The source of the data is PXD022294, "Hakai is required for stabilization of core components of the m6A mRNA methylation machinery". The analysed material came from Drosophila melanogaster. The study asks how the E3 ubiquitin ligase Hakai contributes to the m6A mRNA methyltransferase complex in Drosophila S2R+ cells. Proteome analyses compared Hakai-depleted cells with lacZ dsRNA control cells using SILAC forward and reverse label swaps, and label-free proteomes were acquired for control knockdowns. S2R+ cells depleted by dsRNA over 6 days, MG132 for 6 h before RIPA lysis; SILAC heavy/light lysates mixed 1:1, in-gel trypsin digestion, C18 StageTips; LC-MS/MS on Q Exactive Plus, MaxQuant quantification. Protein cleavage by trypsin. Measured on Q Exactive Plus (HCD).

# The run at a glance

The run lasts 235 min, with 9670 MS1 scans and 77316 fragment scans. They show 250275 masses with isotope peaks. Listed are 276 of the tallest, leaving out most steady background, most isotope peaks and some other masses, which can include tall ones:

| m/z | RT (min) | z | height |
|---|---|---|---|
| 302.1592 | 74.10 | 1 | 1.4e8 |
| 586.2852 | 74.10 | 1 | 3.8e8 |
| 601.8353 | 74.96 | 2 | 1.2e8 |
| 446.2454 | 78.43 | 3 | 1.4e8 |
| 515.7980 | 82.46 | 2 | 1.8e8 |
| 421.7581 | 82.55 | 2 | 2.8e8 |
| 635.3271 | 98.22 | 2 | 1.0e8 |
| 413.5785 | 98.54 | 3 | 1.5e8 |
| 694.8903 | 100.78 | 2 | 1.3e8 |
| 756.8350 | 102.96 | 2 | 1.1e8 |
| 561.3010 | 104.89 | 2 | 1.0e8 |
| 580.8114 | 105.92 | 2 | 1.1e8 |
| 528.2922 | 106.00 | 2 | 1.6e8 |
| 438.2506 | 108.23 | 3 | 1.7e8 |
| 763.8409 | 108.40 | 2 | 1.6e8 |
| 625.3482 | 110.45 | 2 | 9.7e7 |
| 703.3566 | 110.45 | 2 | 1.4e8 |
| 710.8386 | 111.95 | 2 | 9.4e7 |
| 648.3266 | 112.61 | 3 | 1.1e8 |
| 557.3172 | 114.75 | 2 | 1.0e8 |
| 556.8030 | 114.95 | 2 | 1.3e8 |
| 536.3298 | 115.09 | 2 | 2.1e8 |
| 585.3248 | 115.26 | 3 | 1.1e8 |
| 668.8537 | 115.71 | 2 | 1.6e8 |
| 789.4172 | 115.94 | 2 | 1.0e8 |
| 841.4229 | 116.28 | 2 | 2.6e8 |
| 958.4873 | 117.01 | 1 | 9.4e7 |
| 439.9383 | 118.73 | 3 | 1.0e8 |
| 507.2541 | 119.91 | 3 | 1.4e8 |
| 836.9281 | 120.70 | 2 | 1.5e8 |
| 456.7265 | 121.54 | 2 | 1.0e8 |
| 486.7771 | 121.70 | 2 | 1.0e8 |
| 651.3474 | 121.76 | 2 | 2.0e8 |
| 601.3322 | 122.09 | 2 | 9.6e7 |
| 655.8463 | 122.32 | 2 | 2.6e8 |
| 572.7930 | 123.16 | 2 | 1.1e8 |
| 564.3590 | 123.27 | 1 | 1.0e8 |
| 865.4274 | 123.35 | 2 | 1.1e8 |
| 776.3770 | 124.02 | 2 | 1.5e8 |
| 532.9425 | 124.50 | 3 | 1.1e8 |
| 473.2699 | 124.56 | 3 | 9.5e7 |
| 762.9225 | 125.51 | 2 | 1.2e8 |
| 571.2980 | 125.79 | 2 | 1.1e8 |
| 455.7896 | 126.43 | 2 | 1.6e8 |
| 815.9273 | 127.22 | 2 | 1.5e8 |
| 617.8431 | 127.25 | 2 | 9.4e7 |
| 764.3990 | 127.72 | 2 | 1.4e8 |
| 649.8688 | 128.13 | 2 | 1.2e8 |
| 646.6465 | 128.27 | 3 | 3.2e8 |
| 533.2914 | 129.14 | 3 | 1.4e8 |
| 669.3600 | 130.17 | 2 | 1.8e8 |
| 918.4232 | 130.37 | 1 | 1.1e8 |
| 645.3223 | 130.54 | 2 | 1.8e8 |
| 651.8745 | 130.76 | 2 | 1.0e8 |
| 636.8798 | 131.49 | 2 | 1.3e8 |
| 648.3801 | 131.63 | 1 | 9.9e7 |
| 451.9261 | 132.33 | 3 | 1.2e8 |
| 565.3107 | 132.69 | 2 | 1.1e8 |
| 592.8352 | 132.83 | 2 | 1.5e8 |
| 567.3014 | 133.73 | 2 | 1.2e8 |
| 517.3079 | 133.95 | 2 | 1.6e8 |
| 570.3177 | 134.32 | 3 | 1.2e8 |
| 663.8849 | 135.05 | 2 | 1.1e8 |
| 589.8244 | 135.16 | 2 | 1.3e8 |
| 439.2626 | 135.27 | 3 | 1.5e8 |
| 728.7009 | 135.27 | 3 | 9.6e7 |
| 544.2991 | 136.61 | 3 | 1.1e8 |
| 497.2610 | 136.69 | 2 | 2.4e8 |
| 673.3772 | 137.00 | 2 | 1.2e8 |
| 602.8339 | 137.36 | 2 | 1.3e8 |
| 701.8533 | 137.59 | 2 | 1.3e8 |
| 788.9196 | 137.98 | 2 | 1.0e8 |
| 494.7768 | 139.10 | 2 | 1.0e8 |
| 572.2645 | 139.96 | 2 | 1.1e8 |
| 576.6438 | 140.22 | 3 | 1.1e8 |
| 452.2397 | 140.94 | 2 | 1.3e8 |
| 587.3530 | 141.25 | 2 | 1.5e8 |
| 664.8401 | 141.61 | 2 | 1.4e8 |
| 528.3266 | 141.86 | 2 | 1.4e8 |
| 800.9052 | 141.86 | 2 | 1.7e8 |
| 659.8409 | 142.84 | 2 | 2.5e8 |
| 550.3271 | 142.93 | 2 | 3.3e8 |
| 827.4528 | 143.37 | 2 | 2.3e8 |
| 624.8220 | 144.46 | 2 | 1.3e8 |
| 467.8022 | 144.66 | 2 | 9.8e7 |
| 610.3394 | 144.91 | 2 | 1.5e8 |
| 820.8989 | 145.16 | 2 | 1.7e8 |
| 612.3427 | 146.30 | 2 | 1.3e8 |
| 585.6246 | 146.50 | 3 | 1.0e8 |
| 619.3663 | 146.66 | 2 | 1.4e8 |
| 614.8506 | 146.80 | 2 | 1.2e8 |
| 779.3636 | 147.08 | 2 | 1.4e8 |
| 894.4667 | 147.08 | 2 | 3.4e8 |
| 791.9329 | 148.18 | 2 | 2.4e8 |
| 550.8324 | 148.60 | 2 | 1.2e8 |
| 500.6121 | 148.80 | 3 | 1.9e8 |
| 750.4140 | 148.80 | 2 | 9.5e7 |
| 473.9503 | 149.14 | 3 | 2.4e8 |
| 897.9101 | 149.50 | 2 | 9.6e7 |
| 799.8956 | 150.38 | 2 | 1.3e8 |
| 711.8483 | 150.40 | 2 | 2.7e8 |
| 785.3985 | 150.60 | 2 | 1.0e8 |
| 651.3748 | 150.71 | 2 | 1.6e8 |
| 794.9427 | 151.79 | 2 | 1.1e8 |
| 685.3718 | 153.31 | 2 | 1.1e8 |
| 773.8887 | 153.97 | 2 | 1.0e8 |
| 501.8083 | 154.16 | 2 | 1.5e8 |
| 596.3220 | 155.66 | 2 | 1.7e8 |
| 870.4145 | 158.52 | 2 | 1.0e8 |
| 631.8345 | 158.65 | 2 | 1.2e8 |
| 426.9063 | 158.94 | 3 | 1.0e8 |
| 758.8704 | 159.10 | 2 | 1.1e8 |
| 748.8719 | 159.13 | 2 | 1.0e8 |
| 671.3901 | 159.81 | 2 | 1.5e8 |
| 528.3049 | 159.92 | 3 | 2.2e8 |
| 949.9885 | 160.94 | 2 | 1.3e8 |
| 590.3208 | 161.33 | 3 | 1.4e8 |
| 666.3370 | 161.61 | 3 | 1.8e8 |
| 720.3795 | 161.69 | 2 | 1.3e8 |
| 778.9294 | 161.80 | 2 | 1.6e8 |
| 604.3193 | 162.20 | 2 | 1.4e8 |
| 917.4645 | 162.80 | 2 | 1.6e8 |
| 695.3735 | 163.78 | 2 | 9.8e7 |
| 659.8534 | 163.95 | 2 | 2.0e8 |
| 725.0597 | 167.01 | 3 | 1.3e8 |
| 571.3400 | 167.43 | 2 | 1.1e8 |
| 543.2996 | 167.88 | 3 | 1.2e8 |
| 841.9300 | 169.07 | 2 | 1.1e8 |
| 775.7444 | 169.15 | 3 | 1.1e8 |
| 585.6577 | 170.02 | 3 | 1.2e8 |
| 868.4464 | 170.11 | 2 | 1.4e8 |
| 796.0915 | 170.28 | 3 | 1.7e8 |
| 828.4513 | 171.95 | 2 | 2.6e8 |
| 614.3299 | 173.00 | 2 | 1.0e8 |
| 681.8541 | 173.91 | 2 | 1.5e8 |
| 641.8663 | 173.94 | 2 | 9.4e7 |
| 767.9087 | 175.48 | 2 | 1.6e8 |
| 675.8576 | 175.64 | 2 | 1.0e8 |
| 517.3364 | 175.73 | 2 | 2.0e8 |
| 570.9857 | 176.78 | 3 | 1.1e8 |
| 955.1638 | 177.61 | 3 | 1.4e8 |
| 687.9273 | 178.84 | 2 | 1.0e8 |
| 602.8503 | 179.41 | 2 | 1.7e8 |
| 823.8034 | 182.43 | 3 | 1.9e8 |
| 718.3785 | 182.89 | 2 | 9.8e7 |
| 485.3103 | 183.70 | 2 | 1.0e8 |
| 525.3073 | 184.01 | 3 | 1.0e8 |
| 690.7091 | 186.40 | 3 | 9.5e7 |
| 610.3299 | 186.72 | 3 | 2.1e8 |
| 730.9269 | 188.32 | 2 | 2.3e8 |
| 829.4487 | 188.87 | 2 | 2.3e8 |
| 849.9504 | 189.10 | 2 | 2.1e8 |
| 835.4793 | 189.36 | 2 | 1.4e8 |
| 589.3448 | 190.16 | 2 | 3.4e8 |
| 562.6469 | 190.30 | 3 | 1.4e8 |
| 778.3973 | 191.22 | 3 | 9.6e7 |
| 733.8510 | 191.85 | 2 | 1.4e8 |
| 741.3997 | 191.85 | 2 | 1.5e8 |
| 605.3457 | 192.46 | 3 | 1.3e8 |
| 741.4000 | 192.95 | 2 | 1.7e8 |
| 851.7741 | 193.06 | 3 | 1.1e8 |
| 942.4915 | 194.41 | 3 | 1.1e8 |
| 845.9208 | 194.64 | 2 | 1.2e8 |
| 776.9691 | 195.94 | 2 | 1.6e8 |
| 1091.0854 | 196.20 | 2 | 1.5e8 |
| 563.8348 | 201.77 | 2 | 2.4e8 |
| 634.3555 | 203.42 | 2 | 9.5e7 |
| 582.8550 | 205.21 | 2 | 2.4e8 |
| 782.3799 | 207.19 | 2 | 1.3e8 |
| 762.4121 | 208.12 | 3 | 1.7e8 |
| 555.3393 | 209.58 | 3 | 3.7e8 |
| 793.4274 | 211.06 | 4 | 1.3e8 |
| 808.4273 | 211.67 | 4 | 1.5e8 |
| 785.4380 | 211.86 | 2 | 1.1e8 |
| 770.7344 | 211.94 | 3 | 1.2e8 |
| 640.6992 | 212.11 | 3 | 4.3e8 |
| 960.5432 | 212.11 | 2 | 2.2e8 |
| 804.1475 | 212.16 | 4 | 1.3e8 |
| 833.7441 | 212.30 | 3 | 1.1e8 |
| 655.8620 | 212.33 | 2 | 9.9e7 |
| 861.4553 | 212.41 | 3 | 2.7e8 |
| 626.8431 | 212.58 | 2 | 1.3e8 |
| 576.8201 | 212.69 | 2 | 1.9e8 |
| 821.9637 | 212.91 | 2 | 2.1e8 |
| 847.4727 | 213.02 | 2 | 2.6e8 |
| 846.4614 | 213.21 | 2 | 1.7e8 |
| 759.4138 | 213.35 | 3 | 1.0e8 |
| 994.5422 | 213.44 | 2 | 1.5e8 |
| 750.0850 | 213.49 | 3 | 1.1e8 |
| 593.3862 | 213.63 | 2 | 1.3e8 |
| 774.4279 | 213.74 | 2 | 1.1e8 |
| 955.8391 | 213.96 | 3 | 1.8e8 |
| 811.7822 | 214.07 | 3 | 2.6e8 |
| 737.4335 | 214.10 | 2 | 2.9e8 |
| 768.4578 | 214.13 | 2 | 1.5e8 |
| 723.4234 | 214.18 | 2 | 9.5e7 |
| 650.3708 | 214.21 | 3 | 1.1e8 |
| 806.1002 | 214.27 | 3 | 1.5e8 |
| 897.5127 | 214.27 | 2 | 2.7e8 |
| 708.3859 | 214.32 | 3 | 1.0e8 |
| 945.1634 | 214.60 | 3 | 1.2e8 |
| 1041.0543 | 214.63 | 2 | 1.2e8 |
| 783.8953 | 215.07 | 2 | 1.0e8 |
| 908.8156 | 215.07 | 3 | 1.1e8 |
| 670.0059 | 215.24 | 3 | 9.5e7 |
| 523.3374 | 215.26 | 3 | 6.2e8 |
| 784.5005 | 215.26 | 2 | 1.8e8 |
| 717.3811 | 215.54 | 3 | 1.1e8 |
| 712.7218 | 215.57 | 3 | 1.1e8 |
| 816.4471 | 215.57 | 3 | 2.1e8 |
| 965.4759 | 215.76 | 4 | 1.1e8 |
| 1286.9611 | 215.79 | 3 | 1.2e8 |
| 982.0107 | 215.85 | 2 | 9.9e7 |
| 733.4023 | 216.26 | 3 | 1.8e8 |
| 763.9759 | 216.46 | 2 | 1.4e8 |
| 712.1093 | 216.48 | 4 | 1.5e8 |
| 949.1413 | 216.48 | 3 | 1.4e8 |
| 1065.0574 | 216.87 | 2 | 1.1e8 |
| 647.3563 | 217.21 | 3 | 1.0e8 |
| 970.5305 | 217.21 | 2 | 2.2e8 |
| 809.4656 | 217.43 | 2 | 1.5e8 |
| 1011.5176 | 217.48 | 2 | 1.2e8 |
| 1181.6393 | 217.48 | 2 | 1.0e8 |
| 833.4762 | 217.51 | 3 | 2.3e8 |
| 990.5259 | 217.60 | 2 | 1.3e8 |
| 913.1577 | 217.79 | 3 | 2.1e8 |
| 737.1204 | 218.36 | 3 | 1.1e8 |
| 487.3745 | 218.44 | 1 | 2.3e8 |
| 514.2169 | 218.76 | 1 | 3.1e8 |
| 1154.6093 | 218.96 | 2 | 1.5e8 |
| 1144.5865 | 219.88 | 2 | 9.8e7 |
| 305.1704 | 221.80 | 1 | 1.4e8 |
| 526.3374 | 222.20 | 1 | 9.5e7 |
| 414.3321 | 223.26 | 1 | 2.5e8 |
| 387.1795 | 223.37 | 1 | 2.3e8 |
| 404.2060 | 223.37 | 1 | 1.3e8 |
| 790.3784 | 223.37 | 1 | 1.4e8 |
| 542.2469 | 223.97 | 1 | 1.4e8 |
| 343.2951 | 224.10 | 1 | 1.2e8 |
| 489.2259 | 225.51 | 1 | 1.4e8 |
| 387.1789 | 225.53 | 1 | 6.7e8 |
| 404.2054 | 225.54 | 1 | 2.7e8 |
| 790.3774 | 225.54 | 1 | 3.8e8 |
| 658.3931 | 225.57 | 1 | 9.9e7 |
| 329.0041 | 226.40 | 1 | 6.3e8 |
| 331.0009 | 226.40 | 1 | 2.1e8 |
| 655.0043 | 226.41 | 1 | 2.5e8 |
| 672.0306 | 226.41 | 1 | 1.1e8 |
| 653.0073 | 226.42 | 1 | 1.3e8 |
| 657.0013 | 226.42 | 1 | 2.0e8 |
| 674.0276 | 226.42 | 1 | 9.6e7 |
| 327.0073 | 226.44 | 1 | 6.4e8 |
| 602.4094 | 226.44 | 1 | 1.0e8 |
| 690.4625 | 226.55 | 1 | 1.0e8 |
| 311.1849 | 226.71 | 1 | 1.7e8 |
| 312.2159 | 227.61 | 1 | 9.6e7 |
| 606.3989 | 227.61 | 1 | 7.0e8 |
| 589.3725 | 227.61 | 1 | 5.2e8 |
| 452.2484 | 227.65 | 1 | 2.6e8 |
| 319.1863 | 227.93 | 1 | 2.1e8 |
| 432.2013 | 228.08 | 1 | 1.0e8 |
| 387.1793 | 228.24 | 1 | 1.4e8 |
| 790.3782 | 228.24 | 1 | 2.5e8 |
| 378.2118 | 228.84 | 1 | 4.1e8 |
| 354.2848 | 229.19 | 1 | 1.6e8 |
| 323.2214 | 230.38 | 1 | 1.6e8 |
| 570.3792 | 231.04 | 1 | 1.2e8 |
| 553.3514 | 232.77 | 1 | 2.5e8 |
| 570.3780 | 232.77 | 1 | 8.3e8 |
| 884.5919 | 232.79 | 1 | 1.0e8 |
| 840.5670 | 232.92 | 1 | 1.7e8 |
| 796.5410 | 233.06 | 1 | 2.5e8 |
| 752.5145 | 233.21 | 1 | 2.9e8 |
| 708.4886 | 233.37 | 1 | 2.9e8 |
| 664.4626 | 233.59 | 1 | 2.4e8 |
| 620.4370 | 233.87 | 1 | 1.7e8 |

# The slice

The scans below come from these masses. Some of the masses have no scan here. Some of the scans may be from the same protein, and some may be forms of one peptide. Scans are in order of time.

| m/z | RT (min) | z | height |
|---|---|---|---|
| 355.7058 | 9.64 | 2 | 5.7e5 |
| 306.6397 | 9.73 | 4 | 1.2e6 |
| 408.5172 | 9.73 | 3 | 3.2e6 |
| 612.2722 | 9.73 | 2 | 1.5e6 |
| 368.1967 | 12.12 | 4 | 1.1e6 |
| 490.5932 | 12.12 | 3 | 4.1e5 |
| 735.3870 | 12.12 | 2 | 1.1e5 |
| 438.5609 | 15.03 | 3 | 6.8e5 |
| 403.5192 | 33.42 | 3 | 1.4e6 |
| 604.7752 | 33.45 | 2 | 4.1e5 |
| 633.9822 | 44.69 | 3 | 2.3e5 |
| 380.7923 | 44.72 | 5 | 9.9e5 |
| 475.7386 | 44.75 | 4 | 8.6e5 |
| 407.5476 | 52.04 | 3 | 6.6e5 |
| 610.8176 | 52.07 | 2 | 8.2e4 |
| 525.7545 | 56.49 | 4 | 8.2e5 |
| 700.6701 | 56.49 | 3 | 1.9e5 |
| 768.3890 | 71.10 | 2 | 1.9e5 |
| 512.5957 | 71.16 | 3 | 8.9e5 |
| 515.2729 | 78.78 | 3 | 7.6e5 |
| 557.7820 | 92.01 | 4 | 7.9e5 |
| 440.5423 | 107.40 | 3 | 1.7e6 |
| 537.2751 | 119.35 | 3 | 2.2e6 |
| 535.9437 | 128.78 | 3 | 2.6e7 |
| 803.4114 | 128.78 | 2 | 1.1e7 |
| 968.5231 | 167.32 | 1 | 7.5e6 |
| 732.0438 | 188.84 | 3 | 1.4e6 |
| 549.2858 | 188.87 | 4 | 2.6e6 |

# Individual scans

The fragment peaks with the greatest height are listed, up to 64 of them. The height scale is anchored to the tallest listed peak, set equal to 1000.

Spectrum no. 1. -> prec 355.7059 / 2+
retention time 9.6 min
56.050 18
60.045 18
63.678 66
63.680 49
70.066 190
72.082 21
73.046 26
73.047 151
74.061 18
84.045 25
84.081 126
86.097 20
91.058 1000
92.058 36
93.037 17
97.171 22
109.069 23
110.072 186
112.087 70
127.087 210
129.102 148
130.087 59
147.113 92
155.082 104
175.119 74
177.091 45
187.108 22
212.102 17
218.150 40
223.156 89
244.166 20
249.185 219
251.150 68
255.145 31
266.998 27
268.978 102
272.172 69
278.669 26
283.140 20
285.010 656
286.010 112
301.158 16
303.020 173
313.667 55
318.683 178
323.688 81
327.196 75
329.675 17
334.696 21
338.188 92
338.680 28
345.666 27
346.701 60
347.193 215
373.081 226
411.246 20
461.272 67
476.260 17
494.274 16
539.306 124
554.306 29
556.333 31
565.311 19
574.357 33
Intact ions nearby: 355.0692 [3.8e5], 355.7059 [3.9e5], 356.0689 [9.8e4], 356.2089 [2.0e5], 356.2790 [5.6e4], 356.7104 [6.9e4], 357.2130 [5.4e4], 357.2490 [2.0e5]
Suggested sequence: GPGARPR [secure, 99%]
Peak identities:
  175.119 y1 +R
  272.172 y2 +P
  556.333 y5 +GAR
  278.669 y5^2+
  327.196 y6^2+ +P
  155.082 b2 +GP
  212.102 b3 +G
  283.140 b4 +A
  255.145 y2-NH3
  411.246 y3-NH3
  539.306 y5-NH3
  318.683 y6-NH3^2+
  127.087 a2
  346.701 precursor-H2O^2+
  347.193 precursor-NH3^2+
  70.066 immonium P
  112.087 immonium R-NH3

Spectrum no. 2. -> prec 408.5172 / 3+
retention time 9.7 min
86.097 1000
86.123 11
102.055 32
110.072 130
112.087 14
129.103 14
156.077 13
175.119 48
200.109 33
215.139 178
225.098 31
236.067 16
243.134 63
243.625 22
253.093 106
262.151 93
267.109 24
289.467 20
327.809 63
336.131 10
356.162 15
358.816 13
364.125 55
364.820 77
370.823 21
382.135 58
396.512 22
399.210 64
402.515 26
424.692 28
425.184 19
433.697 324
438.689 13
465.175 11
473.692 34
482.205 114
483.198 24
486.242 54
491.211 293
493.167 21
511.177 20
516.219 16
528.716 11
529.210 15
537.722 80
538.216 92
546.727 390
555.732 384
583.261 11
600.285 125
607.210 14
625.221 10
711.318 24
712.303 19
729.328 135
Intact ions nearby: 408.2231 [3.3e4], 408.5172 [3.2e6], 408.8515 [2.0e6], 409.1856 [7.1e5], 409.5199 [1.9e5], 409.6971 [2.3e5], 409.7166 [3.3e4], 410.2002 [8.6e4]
Suggested sequence: IEDHENSHSR [secure, 99%]
Peak identities:
  175.119 y1 +R
  262.151 y2 +S
  399.210 y3 +H
  200.109 y3^2+
  486.242 y4 +S
  243.625 y4^2+
  600.285 y5 +N
  729.328 y6 +E
  433.697 y7^2+ +H
  289.467 y7^3+
  491.211 y8^2+ +D
  327.809 y8^3+
  555.732 y9^2+ +E
  370.823 y9^3+
  243.134 b2 +IE
  583.261 y5-NH3
  711.318 y6-H2O
  712.303 y6-NH3
  356.162 y6-H2O^2+
  424.692 y7-H2O^2+
  425.184 y7-NH3^2+
  482.205 y8-H2O^2+
  546.727 y9-H2O^2+
  215.139 a2
  402.515 precursor-H2O^3+
  225.098 internal SH
  253.093 internal DH
  267.109 internal HE
  364.125 internal EDH-H2O
  382.135 internal EDH
  511.177 internal EDHE
  86.097 immonium L/I
  102.055 immonium E
  110.072 immonium H
  112.087 immonium R-NH3

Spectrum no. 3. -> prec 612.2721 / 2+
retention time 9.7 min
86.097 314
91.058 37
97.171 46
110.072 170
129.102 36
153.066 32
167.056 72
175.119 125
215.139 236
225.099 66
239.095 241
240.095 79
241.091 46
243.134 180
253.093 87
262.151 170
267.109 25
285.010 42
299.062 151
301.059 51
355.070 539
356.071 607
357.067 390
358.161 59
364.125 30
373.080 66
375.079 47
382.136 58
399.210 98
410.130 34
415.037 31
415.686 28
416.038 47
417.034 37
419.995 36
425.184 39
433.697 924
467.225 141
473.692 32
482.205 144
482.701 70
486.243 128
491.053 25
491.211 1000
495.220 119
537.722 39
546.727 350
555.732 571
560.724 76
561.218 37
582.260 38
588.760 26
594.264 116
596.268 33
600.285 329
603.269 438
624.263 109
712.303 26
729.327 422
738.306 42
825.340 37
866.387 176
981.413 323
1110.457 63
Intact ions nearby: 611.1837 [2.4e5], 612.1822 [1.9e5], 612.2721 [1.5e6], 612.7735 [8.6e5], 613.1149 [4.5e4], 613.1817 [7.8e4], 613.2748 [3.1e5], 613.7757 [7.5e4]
The same neutral mass as scan 2, at another charge and at about the same time. Recurring here: scan 2's y2, y3, y4, y5, y6, y7^2+, y8^2+ and y9^2+.
Suggested sequence: IEDHENSHSR [secure, 99%]
Peak identities:
  175.119 y1 +R
  262.151 y2 +S
  399.210 y3 +H
  486.243 y4 +S
  600.285 y5 +N
  729.327 y6 +E
  866.387 y7 +H
  433.697 y7^2+
  981.413 y8 +D
  491.211 y8^2+
  1110.457 y9 +E
  555.732 y9^2+
  243.134 b2 +IE
  358.161 b3 +D
  495.220 b4 +H
  624.263 b5 +E
  738.306 b6 +N
  825.340 b7 +S
  712.303 y6-NH3
  425.184 y7-NH3^2+
  482.205 y8-H2O^2+
  482.701 y8-NH3^2+
  546.727 y9-H2O^2+
  215.139 a2
  467.225 a4
  596.268 a5
  603.269 precursor-H2O^2+
  225.099 internal SH
  253.093 internal DH
  267.109 internal HE
  364.125 internal EDH-H2O
  382.136 internal EDH
  86.097 immonium L/I
  110.072 immonium H

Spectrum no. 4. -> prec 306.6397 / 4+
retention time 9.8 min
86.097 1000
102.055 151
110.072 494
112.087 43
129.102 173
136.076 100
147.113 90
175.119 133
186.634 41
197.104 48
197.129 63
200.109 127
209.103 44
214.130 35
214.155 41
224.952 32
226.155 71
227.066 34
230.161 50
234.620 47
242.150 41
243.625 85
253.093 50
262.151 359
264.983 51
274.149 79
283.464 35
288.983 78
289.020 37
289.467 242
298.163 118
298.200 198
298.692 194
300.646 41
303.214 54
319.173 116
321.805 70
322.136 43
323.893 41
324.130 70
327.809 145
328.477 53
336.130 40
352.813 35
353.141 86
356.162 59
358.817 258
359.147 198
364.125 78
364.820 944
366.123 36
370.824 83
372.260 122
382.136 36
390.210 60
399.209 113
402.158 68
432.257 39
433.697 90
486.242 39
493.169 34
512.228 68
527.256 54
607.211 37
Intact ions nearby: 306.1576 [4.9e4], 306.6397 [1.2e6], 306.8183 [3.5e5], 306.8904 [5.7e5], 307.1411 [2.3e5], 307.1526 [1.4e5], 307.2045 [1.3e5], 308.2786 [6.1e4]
The same neutral mass as scan 3, in a different charge state and at about the same time. Recurring here: scan 3's y1, y2, y3, y4 and y7^2+.
Suggested sequence: IEDHENSHSR [secure, 99%]
Peak identities:
  175.119 y1 +R
  262.151 y2 +S
  399.209 y3 +H
  200.109 y3^2+
  486.242 y4 +S
  243.625 y4^2+
  300.646 y5^2+ +N
  433.697 y7^2+ +HE
  289.467 y7^3+
  327.809 y8^3+ +D
  370.824 y9^3+ +E
  234.620 y4-H2O^2+
  356.162 y6-H2O^2+
  253.093 internal DH
  364.125 internal EDH-H2O
  382.136 internal EDH
  86.097 immonium L/I
  102.055 immonium E
  110.072 immonium H
  112.087 immonium R-NH3

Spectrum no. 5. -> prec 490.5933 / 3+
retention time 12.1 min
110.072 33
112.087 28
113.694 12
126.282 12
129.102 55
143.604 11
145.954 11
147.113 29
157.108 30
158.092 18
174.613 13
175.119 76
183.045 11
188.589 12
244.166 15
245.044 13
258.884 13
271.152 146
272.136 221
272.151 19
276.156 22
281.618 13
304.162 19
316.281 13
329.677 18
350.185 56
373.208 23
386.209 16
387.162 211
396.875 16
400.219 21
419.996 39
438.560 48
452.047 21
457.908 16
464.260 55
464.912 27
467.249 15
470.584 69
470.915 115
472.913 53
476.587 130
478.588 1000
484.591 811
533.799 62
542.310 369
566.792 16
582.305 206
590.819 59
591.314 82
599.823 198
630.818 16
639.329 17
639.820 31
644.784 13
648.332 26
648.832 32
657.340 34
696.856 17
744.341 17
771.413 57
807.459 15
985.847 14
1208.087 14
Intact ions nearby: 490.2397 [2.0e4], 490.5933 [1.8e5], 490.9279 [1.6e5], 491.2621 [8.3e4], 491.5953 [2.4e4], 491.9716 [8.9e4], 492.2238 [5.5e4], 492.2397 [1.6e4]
Suggested sequence: RDDRRPVGGSAGAR [probable, 90%]
Peak identities:
  175.119 y1 +R
  771.413 y9
  386.209 y9^2+
  464.260 y10^2+ +R
  542.310 y11^2+ +R
  599.823 y12^2+ +D
  400.219 y12^3+
  657.340 y13^2+ +D
  438.560 y13^3+
  272.136 b2 +RD
  387.162 b3 +D
  350.185 b5^2+ +RR
  648.332 b13^2+
  157.108 y1-H2O
  158.092 y1-NH3
  533.799 y11-NH3^2+
  590.819 y12-H2O^2+
  591.314 y12-NH3^2+
  639.329 b13-H2O^2+
  639.820 b13-NH3^2+
  484.591 precursor-H2O^3+
  112.087 immonium R-NH3
  648.832 b13^2+ isotope

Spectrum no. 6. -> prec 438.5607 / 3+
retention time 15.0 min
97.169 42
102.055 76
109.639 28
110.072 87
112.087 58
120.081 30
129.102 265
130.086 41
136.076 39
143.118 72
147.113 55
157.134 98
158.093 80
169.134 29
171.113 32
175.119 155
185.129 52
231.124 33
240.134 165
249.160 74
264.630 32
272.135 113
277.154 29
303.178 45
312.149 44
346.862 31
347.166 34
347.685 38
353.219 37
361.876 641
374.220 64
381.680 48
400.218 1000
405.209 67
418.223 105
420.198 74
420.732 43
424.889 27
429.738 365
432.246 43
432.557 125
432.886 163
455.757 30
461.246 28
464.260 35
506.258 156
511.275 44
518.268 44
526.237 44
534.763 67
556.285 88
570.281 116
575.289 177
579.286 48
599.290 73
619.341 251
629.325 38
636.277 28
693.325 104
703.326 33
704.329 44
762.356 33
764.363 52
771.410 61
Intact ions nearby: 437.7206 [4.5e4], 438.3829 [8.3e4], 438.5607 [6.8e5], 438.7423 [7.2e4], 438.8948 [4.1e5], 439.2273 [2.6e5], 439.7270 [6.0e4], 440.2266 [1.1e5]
Relative to scan 5, the neutral mass is about 156.10 Da lighter. Recurring here: that scan's y1, y9, y10^2+ and y12^3+. Moved by the same mass, divided by the ion's charge: that scan's b5^2+ to 272.135 (b4^2+ here), b13^2+ to 570.281 (b12^2+ here).
Suggested sequence: DDRRPVGGSAGAR [secure, 99%]
Peak identities:
  175.119 y1 +R
  303.178 y3 +GA
  461.246 y5 +SA
  231.124 y5^2+
  518.268 y6 +G
  575.289 y7 +G
  771.410 y9 +PV
  464.260 y10^2+ +R
  361.876 y11^3+ +R
  400.218 y12^3+ +D
  272.135 b4^2+
  534.763 b11^2+
  570.281 b12^2+ +A
  158.093 y1-NH3
  526.237 b4-NH3
  312.149 b5-NH3^2+
  432.557 precursor-H2O^3+
  432.886 precursor-NH3^3+
  112.087 immonium R-NH3

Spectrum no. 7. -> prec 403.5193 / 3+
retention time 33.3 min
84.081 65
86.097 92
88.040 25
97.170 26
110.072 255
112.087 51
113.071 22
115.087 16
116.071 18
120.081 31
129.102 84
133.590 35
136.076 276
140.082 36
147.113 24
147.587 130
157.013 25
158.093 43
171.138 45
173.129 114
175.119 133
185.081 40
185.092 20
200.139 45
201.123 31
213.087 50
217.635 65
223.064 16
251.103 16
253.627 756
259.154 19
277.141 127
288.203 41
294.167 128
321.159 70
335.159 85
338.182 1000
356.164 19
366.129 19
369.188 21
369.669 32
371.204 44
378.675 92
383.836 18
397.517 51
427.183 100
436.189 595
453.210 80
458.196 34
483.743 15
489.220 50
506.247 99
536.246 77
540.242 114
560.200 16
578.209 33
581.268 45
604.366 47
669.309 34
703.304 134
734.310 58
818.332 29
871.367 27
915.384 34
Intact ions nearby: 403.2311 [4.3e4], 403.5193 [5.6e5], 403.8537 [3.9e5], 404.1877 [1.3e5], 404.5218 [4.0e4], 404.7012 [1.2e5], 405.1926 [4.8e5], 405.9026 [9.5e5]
Suggested sequence: HRPDYSDYR [secure, 99%]
Peak identities:
  175.119 y1 +R
  338.182 y2 +Y
  453.210 y3 +D
  540.242 y4 +S
  703.304 y5 +Y
  818.332 y6 +D
  915.384 y7 +P
  458.196 y7^2+
  536.246 y8^2+ +R
  294.167 b2 +HR
  147.587 b2^2+
  506.247 b4 +PD
  253.627 b4^2+
  669.309 b5 +Y
  335.159 b5^2+
  378.675 b6^2+ +S
  871.367 b7 +D
  436.189 b7^2+
  158.093 y1-NH3
  321.159 y2-NH3
  277.141 b2-NH3
  489.220 b4-NH3
  369.669 b6-H2O^2+
  427.183 b7-H2O^2+
  397.517 precursor-H2O^3+
  185.092 internal PD-CO
  213.087 internal PD
  251.103 internal YS
  366.129 internal DYS
  369.188 internal RPD
  578.209 internal PDYSD
  88.040 immonium D
  110.072 immonium H
  112.087 immonium R-NH3
  136.076 immonium Y

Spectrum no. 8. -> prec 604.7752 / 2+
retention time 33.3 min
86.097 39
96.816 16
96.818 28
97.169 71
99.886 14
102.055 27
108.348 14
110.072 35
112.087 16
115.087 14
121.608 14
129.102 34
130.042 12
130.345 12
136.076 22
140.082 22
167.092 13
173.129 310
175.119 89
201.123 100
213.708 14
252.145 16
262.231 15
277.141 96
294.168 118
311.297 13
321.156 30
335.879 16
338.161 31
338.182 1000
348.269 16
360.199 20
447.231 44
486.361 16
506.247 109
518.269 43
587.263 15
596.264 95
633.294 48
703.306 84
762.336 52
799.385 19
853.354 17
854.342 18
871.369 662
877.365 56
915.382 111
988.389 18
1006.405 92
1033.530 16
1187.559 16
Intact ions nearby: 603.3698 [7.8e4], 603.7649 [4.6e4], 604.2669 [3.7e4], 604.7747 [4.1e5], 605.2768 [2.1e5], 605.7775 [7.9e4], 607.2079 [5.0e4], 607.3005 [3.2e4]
The same neutral mass as scan 7, in a different charge state and at about the same time. Recurring here: scan 7's b2, b4, b7, y1, y2, y5 and y7.
Suggested sequence: HRPDYSDYR [probable, 95%]
Peak identities:
  175.119 y1 +R
  338.182 y2 +Y
  703.306 y5 +YSD
  915.382 y7 +PD
  294.168 b2 +HR
  506.247 b4 +PD
  871.369 b7 +YSD
  321.156 y2-NH3
  277.141 b2-NH3
  853.354 b7-H2O
  854.342 b7-NH3
  596.264 precursor-NH3^2+
  110.072 immonium H
  112.087 immonium R-NH3
  136.076 immonium Y

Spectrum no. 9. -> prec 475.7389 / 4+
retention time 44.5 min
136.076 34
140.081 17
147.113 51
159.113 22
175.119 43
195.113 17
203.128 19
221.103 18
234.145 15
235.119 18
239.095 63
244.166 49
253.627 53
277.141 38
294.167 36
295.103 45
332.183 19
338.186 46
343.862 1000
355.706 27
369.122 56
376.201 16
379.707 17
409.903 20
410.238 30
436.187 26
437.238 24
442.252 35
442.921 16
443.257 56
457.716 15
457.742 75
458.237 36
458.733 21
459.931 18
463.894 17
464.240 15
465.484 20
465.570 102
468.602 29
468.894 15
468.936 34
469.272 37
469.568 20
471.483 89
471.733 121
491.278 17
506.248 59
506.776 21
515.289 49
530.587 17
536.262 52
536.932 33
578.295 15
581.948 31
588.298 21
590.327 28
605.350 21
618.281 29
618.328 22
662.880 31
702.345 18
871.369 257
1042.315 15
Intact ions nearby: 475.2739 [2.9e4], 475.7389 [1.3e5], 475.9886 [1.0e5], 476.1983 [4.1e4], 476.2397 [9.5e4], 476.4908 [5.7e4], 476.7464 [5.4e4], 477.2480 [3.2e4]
Relative to scan 7, the neutral mass is about 691.39 Da heavier. Recurring here: that scan's b2, b4, b4^2+, b7, b7^2+ and y1.
Suggested sequence: HRPDYSDYRGPGARPR [probable, 90%]
Peak identities:
  175.119 y1 +R
  355.706 y7^2+
  515.289 y9^2+ +YR
  343.862 y9^3+
  465.570 y12^3+ +YSD
  536.262 y14^3+ +PD
  588.298 y15^3+ +R
  294.167 b2 +HR
  506.248 b4 +PD
  253.627 b4^2+
  871.369 b7 +YSD
  436.187 b7^2+
  506.776 y9-NH3^2+
  277.141 b2-NH3
  471.483 precursor-NH3^4+
  136.076 immonium Y
  471.733 precursor-NH3^4+ isotope

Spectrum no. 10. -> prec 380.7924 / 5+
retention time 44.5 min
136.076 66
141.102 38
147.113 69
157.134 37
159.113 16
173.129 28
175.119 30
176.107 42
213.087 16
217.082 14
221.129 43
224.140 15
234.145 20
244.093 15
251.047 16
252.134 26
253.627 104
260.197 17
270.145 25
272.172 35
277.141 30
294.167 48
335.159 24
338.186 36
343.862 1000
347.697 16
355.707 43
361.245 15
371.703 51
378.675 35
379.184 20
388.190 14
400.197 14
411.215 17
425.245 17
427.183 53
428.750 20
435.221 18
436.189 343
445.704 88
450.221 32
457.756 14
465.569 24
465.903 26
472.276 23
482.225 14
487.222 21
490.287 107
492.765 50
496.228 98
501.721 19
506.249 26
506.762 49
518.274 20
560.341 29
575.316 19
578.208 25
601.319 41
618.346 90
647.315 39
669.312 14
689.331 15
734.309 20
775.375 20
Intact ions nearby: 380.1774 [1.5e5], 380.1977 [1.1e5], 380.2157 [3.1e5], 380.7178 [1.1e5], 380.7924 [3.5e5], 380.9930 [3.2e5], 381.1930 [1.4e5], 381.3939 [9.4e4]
Same neutral mass as scan 9, at another charge and at about the same time. Shared peaks include that scan's b2, b4, b4^2+, b7^2+, y1, y7^2+, y9^3+ and y12^3+.
Suggested sequence: HRPDYSDYRGPGARPR [secure, 99%]
Peak identities:
  175.119 y1 +R
  272.172 y2 +P
  355.707 y7^2+
  343.862 y9^3+ +YR
  411.215 y11^3+ +SD
  465.569 y12^3+ +Y
  294.167 b2 +HR
  506.249 b4 +PD
  253.627 b4^2+
  669.312 b5 +Y
  335.159 b5^2+
  378.675 b6^2+ +S
  436.189 b7^2+ +D
  425.245 y8-NH3^2+
  689.331 y12-NH3^2+
  277.141 b2-NH3
  427.183 b7-H2O^2+
  213.087 internal PD
  578.208 internal PDYSD
  136.076 immonium Y
  465.903 y12^3+ isotope

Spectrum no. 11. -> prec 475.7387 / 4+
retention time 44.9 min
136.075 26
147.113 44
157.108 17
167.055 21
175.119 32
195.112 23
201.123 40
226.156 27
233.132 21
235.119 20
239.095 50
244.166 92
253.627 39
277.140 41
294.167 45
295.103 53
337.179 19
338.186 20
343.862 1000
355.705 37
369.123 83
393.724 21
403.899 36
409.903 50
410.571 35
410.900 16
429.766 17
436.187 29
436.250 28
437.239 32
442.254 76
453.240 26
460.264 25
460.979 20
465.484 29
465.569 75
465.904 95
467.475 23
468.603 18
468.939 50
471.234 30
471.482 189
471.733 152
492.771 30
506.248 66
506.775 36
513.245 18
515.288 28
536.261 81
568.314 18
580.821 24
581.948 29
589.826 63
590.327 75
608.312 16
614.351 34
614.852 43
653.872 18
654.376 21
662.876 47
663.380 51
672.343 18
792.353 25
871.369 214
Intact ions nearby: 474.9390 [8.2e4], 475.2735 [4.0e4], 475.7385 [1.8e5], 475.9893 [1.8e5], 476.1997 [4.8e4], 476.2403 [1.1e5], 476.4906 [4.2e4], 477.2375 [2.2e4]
The same neutral mass as scan 10, at another charge and at about the same time. The peaks in common include that scan's b2, b4, b4^2+, b7^2+, y1, y7^2+, y9^3+ and y12^3+.
Suggested sequence: HRPDYSDYRGPGARPR [probable, 90%]
Peak identities:
  175.119 y1 +R
  355.705 y7^2+
  515.288 y9^2+ +YR
  343.862 y9^3+
  465.569 y12^3+ +YSD
  536.261 y14^3+ +PD
  294.167 b2 +HR
  506.248 b4 +PD
  253.627 b4^2+
  871.369 b7 +YSD
  436.187 b7^2+
  157.108 y1-H2O
  506.775 y9-NH3^2+
  277.140 b2-NH3
  471.234 precursor-H2O^4+
  471.482 precursor-NH3^4+
  136.075 immonium Y
  465.904 y12^3+ isotope
  471.733 precursor-NH3^4+ isotope

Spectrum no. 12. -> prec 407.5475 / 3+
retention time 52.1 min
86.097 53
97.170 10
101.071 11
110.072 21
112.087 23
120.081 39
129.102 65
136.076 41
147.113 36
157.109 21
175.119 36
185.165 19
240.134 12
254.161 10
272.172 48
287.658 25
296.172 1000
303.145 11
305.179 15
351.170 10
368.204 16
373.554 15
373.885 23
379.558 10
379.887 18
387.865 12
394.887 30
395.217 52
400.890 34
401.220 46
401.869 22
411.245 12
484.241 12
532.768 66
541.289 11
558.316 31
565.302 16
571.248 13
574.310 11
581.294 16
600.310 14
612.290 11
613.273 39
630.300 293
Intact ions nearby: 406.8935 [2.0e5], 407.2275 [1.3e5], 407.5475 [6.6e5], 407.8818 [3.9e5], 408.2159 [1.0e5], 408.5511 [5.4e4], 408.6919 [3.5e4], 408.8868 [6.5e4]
Suggested sequence: RPGGFDYRPR [secure, 99%]
Peak identities:
  175.119 y1 +R
  272.172 y2 +P
  296.172 y4^2+ +YR
  484.241 y8^2+
  532.768 y9^2+ +P
  254.161 b2 +RP
  368.204 b4 +GG
  630.300 b6 +FD
  157.109 y1-H2O
  411.245 y3-NH3
  574.310 y4-NH3
  287.658 y4-NH3^2+
  612.290 b6-H2O
  613.273 b6-NH3
  401.869 precursor-NH3^3+
  112.087 immonium R-NH3
  120.081 immonium F
  136.076 immonium Y

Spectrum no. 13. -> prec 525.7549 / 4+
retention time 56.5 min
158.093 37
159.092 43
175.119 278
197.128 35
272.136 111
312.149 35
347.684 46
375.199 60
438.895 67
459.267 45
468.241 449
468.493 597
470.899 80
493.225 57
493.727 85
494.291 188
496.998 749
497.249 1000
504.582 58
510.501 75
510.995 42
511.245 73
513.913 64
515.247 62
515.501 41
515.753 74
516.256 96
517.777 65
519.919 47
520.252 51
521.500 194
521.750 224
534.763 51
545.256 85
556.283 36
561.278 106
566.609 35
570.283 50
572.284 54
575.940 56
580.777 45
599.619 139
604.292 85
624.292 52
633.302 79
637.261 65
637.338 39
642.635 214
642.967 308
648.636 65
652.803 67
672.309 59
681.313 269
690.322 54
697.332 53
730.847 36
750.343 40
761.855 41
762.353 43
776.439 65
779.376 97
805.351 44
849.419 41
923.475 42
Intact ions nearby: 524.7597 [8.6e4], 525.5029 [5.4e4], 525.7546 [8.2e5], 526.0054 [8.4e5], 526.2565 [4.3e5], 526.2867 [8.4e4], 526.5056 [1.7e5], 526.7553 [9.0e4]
Compared with scan 6, this peptide measures about 786.33 Da heavier. Recurring here: scan 6's b4^2+, b11^2+, b12^2+ and y1. Shifted by that mass, divided by the ion's charge: that scan's y5^2+ to 624.292 (y11^2+ here).
Suggested sequence: DDRRPVGGSAGARDEWAER [secure, 99%]
Peak identities:
  175.119 y1 +R
  375.199 y3 +AE
  561.278 y4 +W
  690.322 y5 +E
  805.351 y6 +D
  545.256 y9^2+ +GAR
  580.777 y10^2+ +A
  624.292 y11^2+ +S
  652.803 y12^2+ +G
  681.313 y13^2+ +G
  730.847 y14^2+ +V
  779.376 y15^2+ +P
  519.919 y15^3+
  468.241 y17^4+ +RR
  496.998 y18^4+ +D
  272.136 b4^2+
  534.763 b11^2+
  570.283 b12^2+ +A
  470.899 b14^3+ +RD
  513.913 b15^3+ +E
  575.940 b16^3+ +W
  599.619 b17^3+ +A
  642.635 b18^3+ +E
  158.093 y1-NH3
  672.309 y5-H2O
  312.149 b5-NH3^2+
  497.249 b10-H2O^2+
  697.332 b14-NH3^2+
  761.855 b15-NH3^2+
  521.500 precursor-NH3^4+
  197.128 internal PV
  159.092 immonium W
  468.493 y17^4+ isotope
  520.252 y15^3+ isotope
  521.750 precursor-NH3^4+ isotope
  642.967 b18^3+ isotope
  762.353 b15-NH3^2+ isotope

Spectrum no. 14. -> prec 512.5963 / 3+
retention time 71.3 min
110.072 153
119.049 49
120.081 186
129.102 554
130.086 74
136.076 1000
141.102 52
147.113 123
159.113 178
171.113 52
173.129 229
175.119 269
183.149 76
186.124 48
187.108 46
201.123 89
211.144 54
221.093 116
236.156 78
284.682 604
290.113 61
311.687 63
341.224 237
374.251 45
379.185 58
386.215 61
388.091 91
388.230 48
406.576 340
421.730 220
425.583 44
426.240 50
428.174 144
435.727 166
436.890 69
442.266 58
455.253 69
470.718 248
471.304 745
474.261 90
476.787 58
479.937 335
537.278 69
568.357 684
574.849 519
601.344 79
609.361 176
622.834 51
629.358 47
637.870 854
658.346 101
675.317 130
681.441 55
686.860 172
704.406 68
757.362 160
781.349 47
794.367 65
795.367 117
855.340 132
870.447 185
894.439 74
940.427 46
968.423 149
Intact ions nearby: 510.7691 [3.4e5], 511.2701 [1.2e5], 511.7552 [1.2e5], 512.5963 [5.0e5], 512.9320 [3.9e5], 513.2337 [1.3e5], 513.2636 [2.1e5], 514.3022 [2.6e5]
Suggested sequence: YGS(ph)PVRDLPPAKR [secure, 99%]
Peak identities:
  175.119 y1 +R
  374.251 y3 +AK
  471.304 y4 +P
  236.156 y4^2+
  568.357 y5 +P
  284.682 y5^2+
  681.441 y6 +L
  341.224 y6^2+
  476.787 y8^2+ +RD
  574.849 y10^2+ +PV
  658.346 y11^2+ +S(ph)
  686.860 y12^2+ +G
  221.093 b2 +YG
  388.091 b3 +S(ph)
  855.340 b7
  428.174 b7^2+
  968.423 b8 +L
  609.361 y11-H3PO4^2+
  637.870 y12-H3PO4^2+
  290.113 b3-H3PO4
  757.362 b7-H3PO4
  379.185 b7-H3PO4^2+
  870.447 b8-H3PO4
  435.727 b8-H3PO4^2+
  940.427 a8
  479.937 precursor-H3PO4^3+
  183.149 internal LP-CO
  211.144 internal LP
  136.076 immonium Y

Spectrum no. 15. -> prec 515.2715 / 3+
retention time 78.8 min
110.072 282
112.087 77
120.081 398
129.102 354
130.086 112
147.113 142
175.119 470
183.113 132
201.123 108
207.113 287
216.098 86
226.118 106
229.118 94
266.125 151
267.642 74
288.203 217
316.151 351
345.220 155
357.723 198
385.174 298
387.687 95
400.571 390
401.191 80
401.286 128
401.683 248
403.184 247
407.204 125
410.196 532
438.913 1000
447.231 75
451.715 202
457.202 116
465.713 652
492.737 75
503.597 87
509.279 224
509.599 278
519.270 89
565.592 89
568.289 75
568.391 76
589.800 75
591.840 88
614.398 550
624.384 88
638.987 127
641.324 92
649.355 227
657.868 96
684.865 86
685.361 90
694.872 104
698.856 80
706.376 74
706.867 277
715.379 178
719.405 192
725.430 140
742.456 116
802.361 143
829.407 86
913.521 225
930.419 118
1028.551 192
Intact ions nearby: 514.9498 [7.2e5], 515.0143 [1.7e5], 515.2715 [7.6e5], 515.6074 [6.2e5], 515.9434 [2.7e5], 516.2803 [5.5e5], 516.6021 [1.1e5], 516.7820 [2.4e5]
Suggested sequence: unassigned

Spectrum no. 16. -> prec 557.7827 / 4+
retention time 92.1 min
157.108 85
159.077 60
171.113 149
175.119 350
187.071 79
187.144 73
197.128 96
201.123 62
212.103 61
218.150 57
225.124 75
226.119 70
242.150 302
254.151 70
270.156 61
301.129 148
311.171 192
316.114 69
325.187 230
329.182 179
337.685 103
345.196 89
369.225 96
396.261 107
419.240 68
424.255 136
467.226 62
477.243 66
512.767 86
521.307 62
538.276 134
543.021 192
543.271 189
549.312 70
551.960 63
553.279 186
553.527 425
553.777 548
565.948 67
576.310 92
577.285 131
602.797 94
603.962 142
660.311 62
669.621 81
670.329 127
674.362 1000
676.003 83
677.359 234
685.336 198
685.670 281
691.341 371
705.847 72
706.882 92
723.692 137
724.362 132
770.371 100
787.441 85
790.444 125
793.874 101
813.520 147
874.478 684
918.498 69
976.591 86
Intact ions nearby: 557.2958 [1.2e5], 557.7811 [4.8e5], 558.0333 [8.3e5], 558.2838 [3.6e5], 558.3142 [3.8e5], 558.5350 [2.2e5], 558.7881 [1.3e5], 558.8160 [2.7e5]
Suggested sequence: RPVGGSAGARDEWAERNPFR [secure, 99%]
Peak identities:
  175.119 y1 +R
  419.240 y3 +PF
  345.196 y5^2+ +RN
  538.276 y8^2+ +WAE
  602.797 y9^2+ +E
  660.311 y10^2+ +D
  691.341 y19^3+
  512.767 b11^2+
  577.285 b12^2+ +E
  670.329 b13^2+ +W
  705.847 b14^2+ +A
  770.371 b15^2+ +E
  565.948 b16^3+ +R
  603.962 b17^3+ +N
  685.336 b19^3+ +PF
  157.108 y1-H2O
  793.874 y13-NH3^2+
  553.279 precursor-H2O^4+
  553.527 precursor-NH3^4+
  254.151 internal PVG
  311.171 internal PVGG
  543.271 internal WAER
  553.777 precursor-NH3^4+ isotope
  685.670 b19^3+ isotope

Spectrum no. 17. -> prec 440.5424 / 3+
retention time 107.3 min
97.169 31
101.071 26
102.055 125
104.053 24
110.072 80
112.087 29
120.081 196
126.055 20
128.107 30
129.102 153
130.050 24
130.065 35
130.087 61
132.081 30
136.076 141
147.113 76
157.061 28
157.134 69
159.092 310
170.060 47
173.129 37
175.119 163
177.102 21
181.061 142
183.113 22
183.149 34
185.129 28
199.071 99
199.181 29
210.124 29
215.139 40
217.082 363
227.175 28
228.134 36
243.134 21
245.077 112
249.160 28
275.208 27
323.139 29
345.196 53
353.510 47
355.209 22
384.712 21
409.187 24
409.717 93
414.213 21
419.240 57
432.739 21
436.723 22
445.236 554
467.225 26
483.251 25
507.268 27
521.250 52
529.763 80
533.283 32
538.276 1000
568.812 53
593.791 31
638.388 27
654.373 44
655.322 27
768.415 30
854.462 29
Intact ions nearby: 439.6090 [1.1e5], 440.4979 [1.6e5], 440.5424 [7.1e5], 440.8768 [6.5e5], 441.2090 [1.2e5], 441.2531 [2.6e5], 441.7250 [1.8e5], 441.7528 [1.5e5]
Against scan 16, the neutral mass is about 908.50 Da lighter. Shared peaks include that scan's y1, y3, y5^2+ and y8^2+.
Suggested sequence: DEWAERNPFR [secure, 99%]
Peak identities:
  175.119 y1 +R
  419.240 y3 +PF
  210.124 y3^2+
  533.283 y4 +N
  345.196 y5^2+ +R
  409.717 y6^2+ +E
  445.236 y7^2+ +A
  538.276 y8^2+ +W
  245.077 b2 +DE
  436.723 y7-NH3^2+
  529.763 y8-NH3^2+
  593.791 y9-H2O^2+
  217.082 a2
  102.055 immonium E
  112.087 immonium R-NH3
  120.081 immonium F
  159.092 immonium W

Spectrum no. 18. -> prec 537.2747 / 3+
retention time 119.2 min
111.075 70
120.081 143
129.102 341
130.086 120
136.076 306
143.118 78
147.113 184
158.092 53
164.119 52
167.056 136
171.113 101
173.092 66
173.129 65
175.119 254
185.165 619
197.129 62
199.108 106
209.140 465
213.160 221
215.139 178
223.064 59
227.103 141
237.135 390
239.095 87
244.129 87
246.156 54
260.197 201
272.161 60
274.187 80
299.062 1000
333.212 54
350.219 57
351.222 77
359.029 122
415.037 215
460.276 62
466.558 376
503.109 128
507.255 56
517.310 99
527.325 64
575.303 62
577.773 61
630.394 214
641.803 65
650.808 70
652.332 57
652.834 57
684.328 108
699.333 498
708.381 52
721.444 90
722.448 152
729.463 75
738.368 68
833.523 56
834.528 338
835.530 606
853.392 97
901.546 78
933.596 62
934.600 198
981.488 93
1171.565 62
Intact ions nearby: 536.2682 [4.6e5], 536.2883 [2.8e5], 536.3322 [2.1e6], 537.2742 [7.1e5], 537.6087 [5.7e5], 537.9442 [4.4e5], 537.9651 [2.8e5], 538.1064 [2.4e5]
Suggested sequence: IVPEW(kyn)KDYDAELK [probable, 90%]
Peak identities:
  147.113 y1 +K
  260.197 y2 +L
  460.276 y4 +AE
  575.303 y5 +D
  738.368 y6 +Y
  853.392 y7 +D
  981.488 y8 +K
  1171.565 y9 +W(kyn)
  650.808 y10^2+ +E
  699.333 y11^2+ +P
  466.558 y11^3+
  213.160 b2 +IV
  129.102 y1-H2O
  130.086 y1-NH3
  577.773 y9-NH3^2+
  641.803 y10-H2O^2+
  185.165 a2
  136.076 immonium Y

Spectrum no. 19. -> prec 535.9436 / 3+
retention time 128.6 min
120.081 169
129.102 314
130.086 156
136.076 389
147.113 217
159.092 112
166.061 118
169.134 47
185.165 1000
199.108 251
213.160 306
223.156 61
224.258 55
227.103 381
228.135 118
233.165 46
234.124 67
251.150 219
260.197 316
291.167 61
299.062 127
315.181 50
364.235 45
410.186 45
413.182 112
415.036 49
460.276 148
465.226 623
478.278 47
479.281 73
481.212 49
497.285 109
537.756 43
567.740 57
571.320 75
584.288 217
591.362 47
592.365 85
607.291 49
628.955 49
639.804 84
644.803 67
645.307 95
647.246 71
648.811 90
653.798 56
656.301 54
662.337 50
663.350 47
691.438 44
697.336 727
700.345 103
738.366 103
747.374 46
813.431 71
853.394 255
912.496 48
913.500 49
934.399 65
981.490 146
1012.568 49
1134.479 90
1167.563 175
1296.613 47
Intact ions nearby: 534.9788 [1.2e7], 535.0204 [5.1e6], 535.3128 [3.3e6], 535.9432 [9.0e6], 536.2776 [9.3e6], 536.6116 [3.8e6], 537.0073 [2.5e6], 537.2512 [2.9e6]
Against scan 18, the neutral mass is about 3.99 Da lighter. Recurring here: that scan's b2, y1, y2, y4, y6, y7 and y8. Shifted by that mass, divided by the ion's charge: that scan's y9 to 1167.563, y10^2+ to 648.811, y11^2+ to 697.336, y11^3+ to 465.226.
Suggested sequence: IVPEWKDYDAELK [secure, 99%]
Peak identities:
  147.113 y1 +K
  260.197 y2 +L
  460.276 y4 +AE
  738.366 y6 +YD
  853.394 y7 +D
  981.490 y8 +K
  1167.563 y9 +W
  584.288 y9^2+
  1296.613 y10 +E
  648.811 y10^2+
  697.336 y11^2+ +P
  465.226 y11^3+
  213.160 b2 +IV
  129.102 y1-H2O
  130.086 y1-NH3
  639.804 y10-H2O^2+
  185.165 a2
  199.108 internal PE-CO
  227.103 internal PE
  315.181 internal WK
  413.182 internal PEW
  656.301 internal PEWKD
  136.076 immonium Y
  159.092 immonium W

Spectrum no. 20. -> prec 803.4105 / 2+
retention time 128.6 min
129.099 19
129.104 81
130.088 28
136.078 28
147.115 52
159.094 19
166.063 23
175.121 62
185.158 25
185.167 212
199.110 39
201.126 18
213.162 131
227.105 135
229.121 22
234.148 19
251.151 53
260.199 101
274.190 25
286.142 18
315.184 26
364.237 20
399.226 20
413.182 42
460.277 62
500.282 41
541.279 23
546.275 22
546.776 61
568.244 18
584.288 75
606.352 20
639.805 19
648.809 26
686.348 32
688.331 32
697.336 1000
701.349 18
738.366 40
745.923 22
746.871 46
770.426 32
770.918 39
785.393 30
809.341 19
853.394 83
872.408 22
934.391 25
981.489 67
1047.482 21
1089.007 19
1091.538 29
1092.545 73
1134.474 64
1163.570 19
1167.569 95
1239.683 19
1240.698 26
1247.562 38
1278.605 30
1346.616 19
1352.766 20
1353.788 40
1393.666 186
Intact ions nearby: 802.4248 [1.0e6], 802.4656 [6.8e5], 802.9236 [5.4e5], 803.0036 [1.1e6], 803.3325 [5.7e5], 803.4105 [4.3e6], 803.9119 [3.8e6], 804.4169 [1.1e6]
Same neutral mass as scan 19, at another charge and at about the same time. The peaks in common include scan 19's y4, y6, y7, y8, y9, y9^2+, y10^2+ and y11^2+.
Suggested sequence: IVPEWKDYDAELK [secure, 99%]
Peak identities:
  147.115 y1 +K
  260.199 y2 +L
  460.277 y4 +AE
  738.366 y6 +YD
  853.394 y7 +D
  981.489 y8 +K
  1167.569 y9 +W
  584.288 y9^2+
  648.809 y10^2+ +E
  1393.666 y11 +P
  697.336 y11^2+
  746.871 y12^2+ +V
  213.162 b2 +IV
  1346.616 b11
  130.088 y1-NH3
  1278.605 y10-H2O
  639.805 y10-H2O^2+
  688.331 y11-H2O^2+
  185.167 a2
  227.105 internal PE
  315.184 internal WK
  413.182 internal PEW
  541.279 internal PEWK
  136.078 immonium Y
  159.094 immonium W

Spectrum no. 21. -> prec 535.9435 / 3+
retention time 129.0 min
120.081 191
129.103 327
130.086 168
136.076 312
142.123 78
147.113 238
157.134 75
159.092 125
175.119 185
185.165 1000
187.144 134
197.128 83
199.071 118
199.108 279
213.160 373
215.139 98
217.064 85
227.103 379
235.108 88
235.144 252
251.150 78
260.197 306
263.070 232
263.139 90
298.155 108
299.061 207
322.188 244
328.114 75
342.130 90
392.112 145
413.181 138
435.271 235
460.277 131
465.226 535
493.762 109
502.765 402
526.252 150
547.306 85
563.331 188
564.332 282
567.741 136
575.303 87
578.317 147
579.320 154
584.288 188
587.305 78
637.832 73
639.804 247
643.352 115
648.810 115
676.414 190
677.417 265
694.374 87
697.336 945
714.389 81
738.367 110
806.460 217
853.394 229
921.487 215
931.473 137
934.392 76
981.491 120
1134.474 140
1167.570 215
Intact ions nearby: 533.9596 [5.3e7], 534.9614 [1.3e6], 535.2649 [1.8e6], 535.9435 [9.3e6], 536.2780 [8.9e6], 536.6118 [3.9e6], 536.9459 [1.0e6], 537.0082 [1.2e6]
Same precursor as scan 19 and at about the same time. Recurring here: that scan's y6, y7, y8, y9, y9^2+, y10^2+, y11^2+ and y11^3+.
Suggested sequence: IVPEWKDYDAELK [secure, 99%]
Peak identities:
  147.113 y1 +K
  260.197 y2 +L
  460.277 y4 +AE
  575.303 y5 +D
  738.367 y6 +Y
  853.394 y7 +D
  981.491 y8 +K
  1167.570 y9 +W
  584.288 y9^2+
  648.810 y10^2+ +E
  697.336 y11^2+ +P
  465.226 y11^3+
  213.160 b2 +IV
  129.103 y1-H2O
  130.086 y1-NH3
  639.804 y10-H2O^2+
  185.165 a2
  413.181 internal PEW
  136.076 immonium Y
  159.092 immonium W

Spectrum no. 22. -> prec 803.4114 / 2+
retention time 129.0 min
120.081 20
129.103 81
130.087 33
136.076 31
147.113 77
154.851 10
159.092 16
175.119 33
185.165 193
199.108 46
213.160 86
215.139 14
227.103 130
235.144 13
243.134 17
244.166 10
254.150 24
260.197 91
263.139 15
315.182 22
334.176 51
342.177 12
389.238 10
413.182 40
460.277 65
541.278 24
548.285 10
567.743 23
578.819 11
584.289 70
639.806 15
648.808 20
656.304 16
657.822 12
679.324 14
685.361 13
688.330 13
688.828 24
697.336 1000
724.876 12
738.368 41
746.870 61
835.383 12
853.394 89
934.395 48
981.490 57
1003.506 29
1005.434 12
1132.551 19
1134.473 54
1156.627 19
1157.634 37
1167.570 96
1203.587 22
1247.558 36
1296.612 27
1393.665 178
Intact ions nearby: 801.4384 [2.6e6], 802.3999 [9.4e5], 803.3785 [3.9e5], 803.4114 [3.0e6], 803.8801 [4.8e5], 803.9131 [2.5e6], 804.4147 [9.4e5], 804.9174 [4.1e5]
The same neutral mass as scan 21, in a different charge state and at about the same time. Recurring here: scan 21's y4, y6, y7, y8, y9, y9^2+, y10^2+ and y11^2+.
Suggested sequence: IVPEWKDYDAELK [secure, 99%]
Peak identities:
  147.113 y1 +K
  260.197 y2 +L
  389.238 y3 +E
  460.277 y4 +A
  738.368 y6 +YD
  853.394 y7 +D
  981.490 y8 +K
  1167.570 y9 +W
  584.289 y9^2+
  1296.612 y10 +E
  648.808 y10^2+
  1393.665 y11 +P
  697.336 y11^2+
  746.870 y12^2+ +V
  213.160 b2 +IV
  129.103 y1-H2O
  130.087 y1-NH3
  835.383 y7-H2O
  639.806 y10-H2O^2+
  688.330 y11-H2O^2+
  688.828 y11-NH3^2+
  185.165 a2
  199.108 internal PE-CO
  215.139 internal EL-CO
  227.103 internal PE
  243.134 internal EL
  315.182 internal WK
  413.182 internal PEW
  541.278 internal PEWK
  656.304 internal PEWKD
  136.076 immonium Y
  159.092 immonium W

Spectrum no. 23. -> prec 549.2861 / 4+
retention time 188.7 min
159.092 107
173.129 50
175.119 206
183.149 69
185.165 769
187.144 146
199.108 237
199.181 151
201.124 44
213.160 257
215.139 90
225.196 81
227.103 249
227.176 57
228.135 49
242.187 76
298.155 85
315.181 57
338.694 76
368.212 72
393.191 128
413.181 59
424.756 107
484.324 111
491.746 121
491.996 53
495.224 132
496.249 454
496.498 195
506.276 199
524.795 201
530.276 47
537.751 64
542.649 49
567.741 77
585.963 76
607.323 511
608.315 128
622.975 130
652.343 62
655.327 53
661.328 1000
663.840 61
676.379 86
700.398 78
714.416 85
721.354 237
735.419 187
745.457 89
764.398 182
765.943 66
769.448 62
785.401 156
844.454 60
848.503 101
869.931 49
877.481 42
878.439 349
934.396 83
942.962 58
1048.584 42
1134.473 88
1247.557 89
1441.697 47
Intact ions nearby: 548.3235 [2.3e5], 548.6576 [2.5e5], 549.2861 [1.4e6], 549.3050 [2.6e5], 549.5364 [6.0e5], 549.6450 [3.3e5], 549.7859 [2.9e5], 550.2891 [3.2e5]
Against scan 19, the neutral mass is about 588.31 Da heavier. Recurring here: that scan's b2. Shifted by that mass, divided by the ion's charge: scan 19's y1 to 735.419 (y6 here), y2 to 848.503 (y7 here), y4 to 1048.584 (y9 here), y7 to 1441.697 (y12 here), y9^2+ to 878.439 (y14^2+ here).
Suggested sequence: IVPEWKDYDAELKTLMSR [secure, 99%]
Peak identities:
  175.119 y1 +R
  393.191 y3 +MS
  506.276 y4 +L
  607.323 y5 +T
  735.419 y6 +K
  368.212 y6^2+
  848.503 y7 +L
  424.756 y7^2+
  1048.584 y9 +AE
  524.795 y9^2+
  663.840 y11^2+ +YD
  1441.697 y12 +D
  721.354 y12^2+
  785.401 y13^2+ +K
  878.439 y14^2+ +W
  585.963 y14^3+
  942.962 y15^2+ +E
  661.328 y16^3+ +P
  496.249 y16^4+
  213.160 b2 +IV
  655.327 y11-NH3^2+
  869.931 y14-NH3^2+
  185.165 a2
  187.144 internal TL-CO
  199.108 internal PE-CO
  215.139 internal TL
  227.103 internal PE
  242.187 internal LK
  315.181 internal WK
  413.181 internal PEW
  159.092 immonium W
  496.498 y16^4+ isotope
Apparently also in the isolation window: LLLTEQALGVLSNM(ox)K (3+, m/z 549.31): b2 227.176, y4 495.224, y7 764.398, b7 769.448, y8 877.481

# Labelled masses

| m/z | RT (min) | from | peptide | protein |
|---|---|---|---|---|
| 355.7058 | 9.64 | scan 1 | GPGARPR | Ars2 |
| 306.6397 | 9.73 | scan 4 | IEDHENSHSR | Uggt |
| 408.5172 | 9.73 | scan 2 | IEDHENSHSR | Uggt |
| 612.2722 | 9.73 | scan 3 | IEDHENSHSR | Uggt |
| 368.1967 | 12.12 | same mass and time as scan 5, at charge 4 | RDDRRPVGGSAGAR | Ars2 |
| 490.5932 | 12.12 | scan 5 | RDDRRPVGGSAGAR | Ars2 |
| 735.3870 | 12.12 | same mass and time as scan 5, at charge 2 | RDDRRPVGGSAGAR | Ars2 |
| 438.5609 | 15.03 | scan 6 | DDRRPVGGSAGAR | Ars2 |
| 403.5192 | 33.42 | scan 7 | HRPDYSDYR | Ars2 |
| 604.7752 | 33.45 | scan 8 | HRPDYSDYR | Ars2 |
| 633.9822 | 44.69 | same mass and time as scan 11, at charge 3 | HRPDYSDYRGPGARPR | Ars2 |
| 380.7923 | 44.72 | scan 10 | HRPDYSDYRGPGARPR | Ars2 |
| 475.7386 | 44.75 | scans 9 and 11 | HRPDYSDYRGPGARPR | Ars2 |
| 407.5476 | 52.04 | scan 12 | RPGGFDYRPR | a variant or close relative of Ars2 |
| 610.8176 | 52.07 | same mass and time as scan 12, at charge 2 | RPGGFDYRPR | a variant or close relative of Ars2 |
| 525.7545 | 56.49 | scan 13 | DDRRPVGGSAGARDEWAER | Ars2 |
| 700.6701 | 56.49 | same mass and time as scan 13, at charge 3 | DDRRPVGGSAGARDEWAER | Ars2 |
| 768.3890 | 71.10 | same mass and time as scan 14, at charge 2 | YGS(ph)PVRDLPPAKR | Ars2 |
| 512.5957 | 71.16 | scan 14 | YGS(ph)PVRDLPPAKR | Ars2 |
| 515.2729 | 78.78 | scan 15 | no label | - |
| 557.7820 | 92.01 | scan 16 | RPVGGSAGARDEWAERNPFR | Ars2 |
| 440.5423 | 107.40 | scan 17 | DEWAERNPFR | Ars2 |
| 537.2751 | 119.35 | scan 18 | IVPEW(kyn)KDYDAELK | Uggt |
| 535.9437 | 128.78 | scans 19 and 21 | IVPEWKDYDAELK | Uggt |
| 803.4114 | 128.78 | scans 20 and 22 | IVPEWKDYDAELK | Uggt |
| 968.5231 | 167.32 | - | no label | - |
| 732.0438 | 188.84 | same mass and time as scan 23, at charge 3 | IVPEWKDYDAELKTLMSR | Uggt |
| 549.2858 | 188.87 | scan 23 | IVPEWKDYDAELKTLMSR | Uggt |

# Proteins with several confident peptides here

- Scans 1, 5, 6, 7, 8, 9, 10, 11, 12, 13, 14, 16 and 17: 10 peptides of Serrate RNA effector molecule homolog (Ars2, Q9V9K7) or of its close relatives.
- Scans 2, 3, 4, 18, 19, 20, 21, 22 and 23: 3 peptides of UDP-glucose:glycoprotein glucosyltransferase (Uggt, Q09332). These scans cover residues 1493-1520 of its 1548 residues.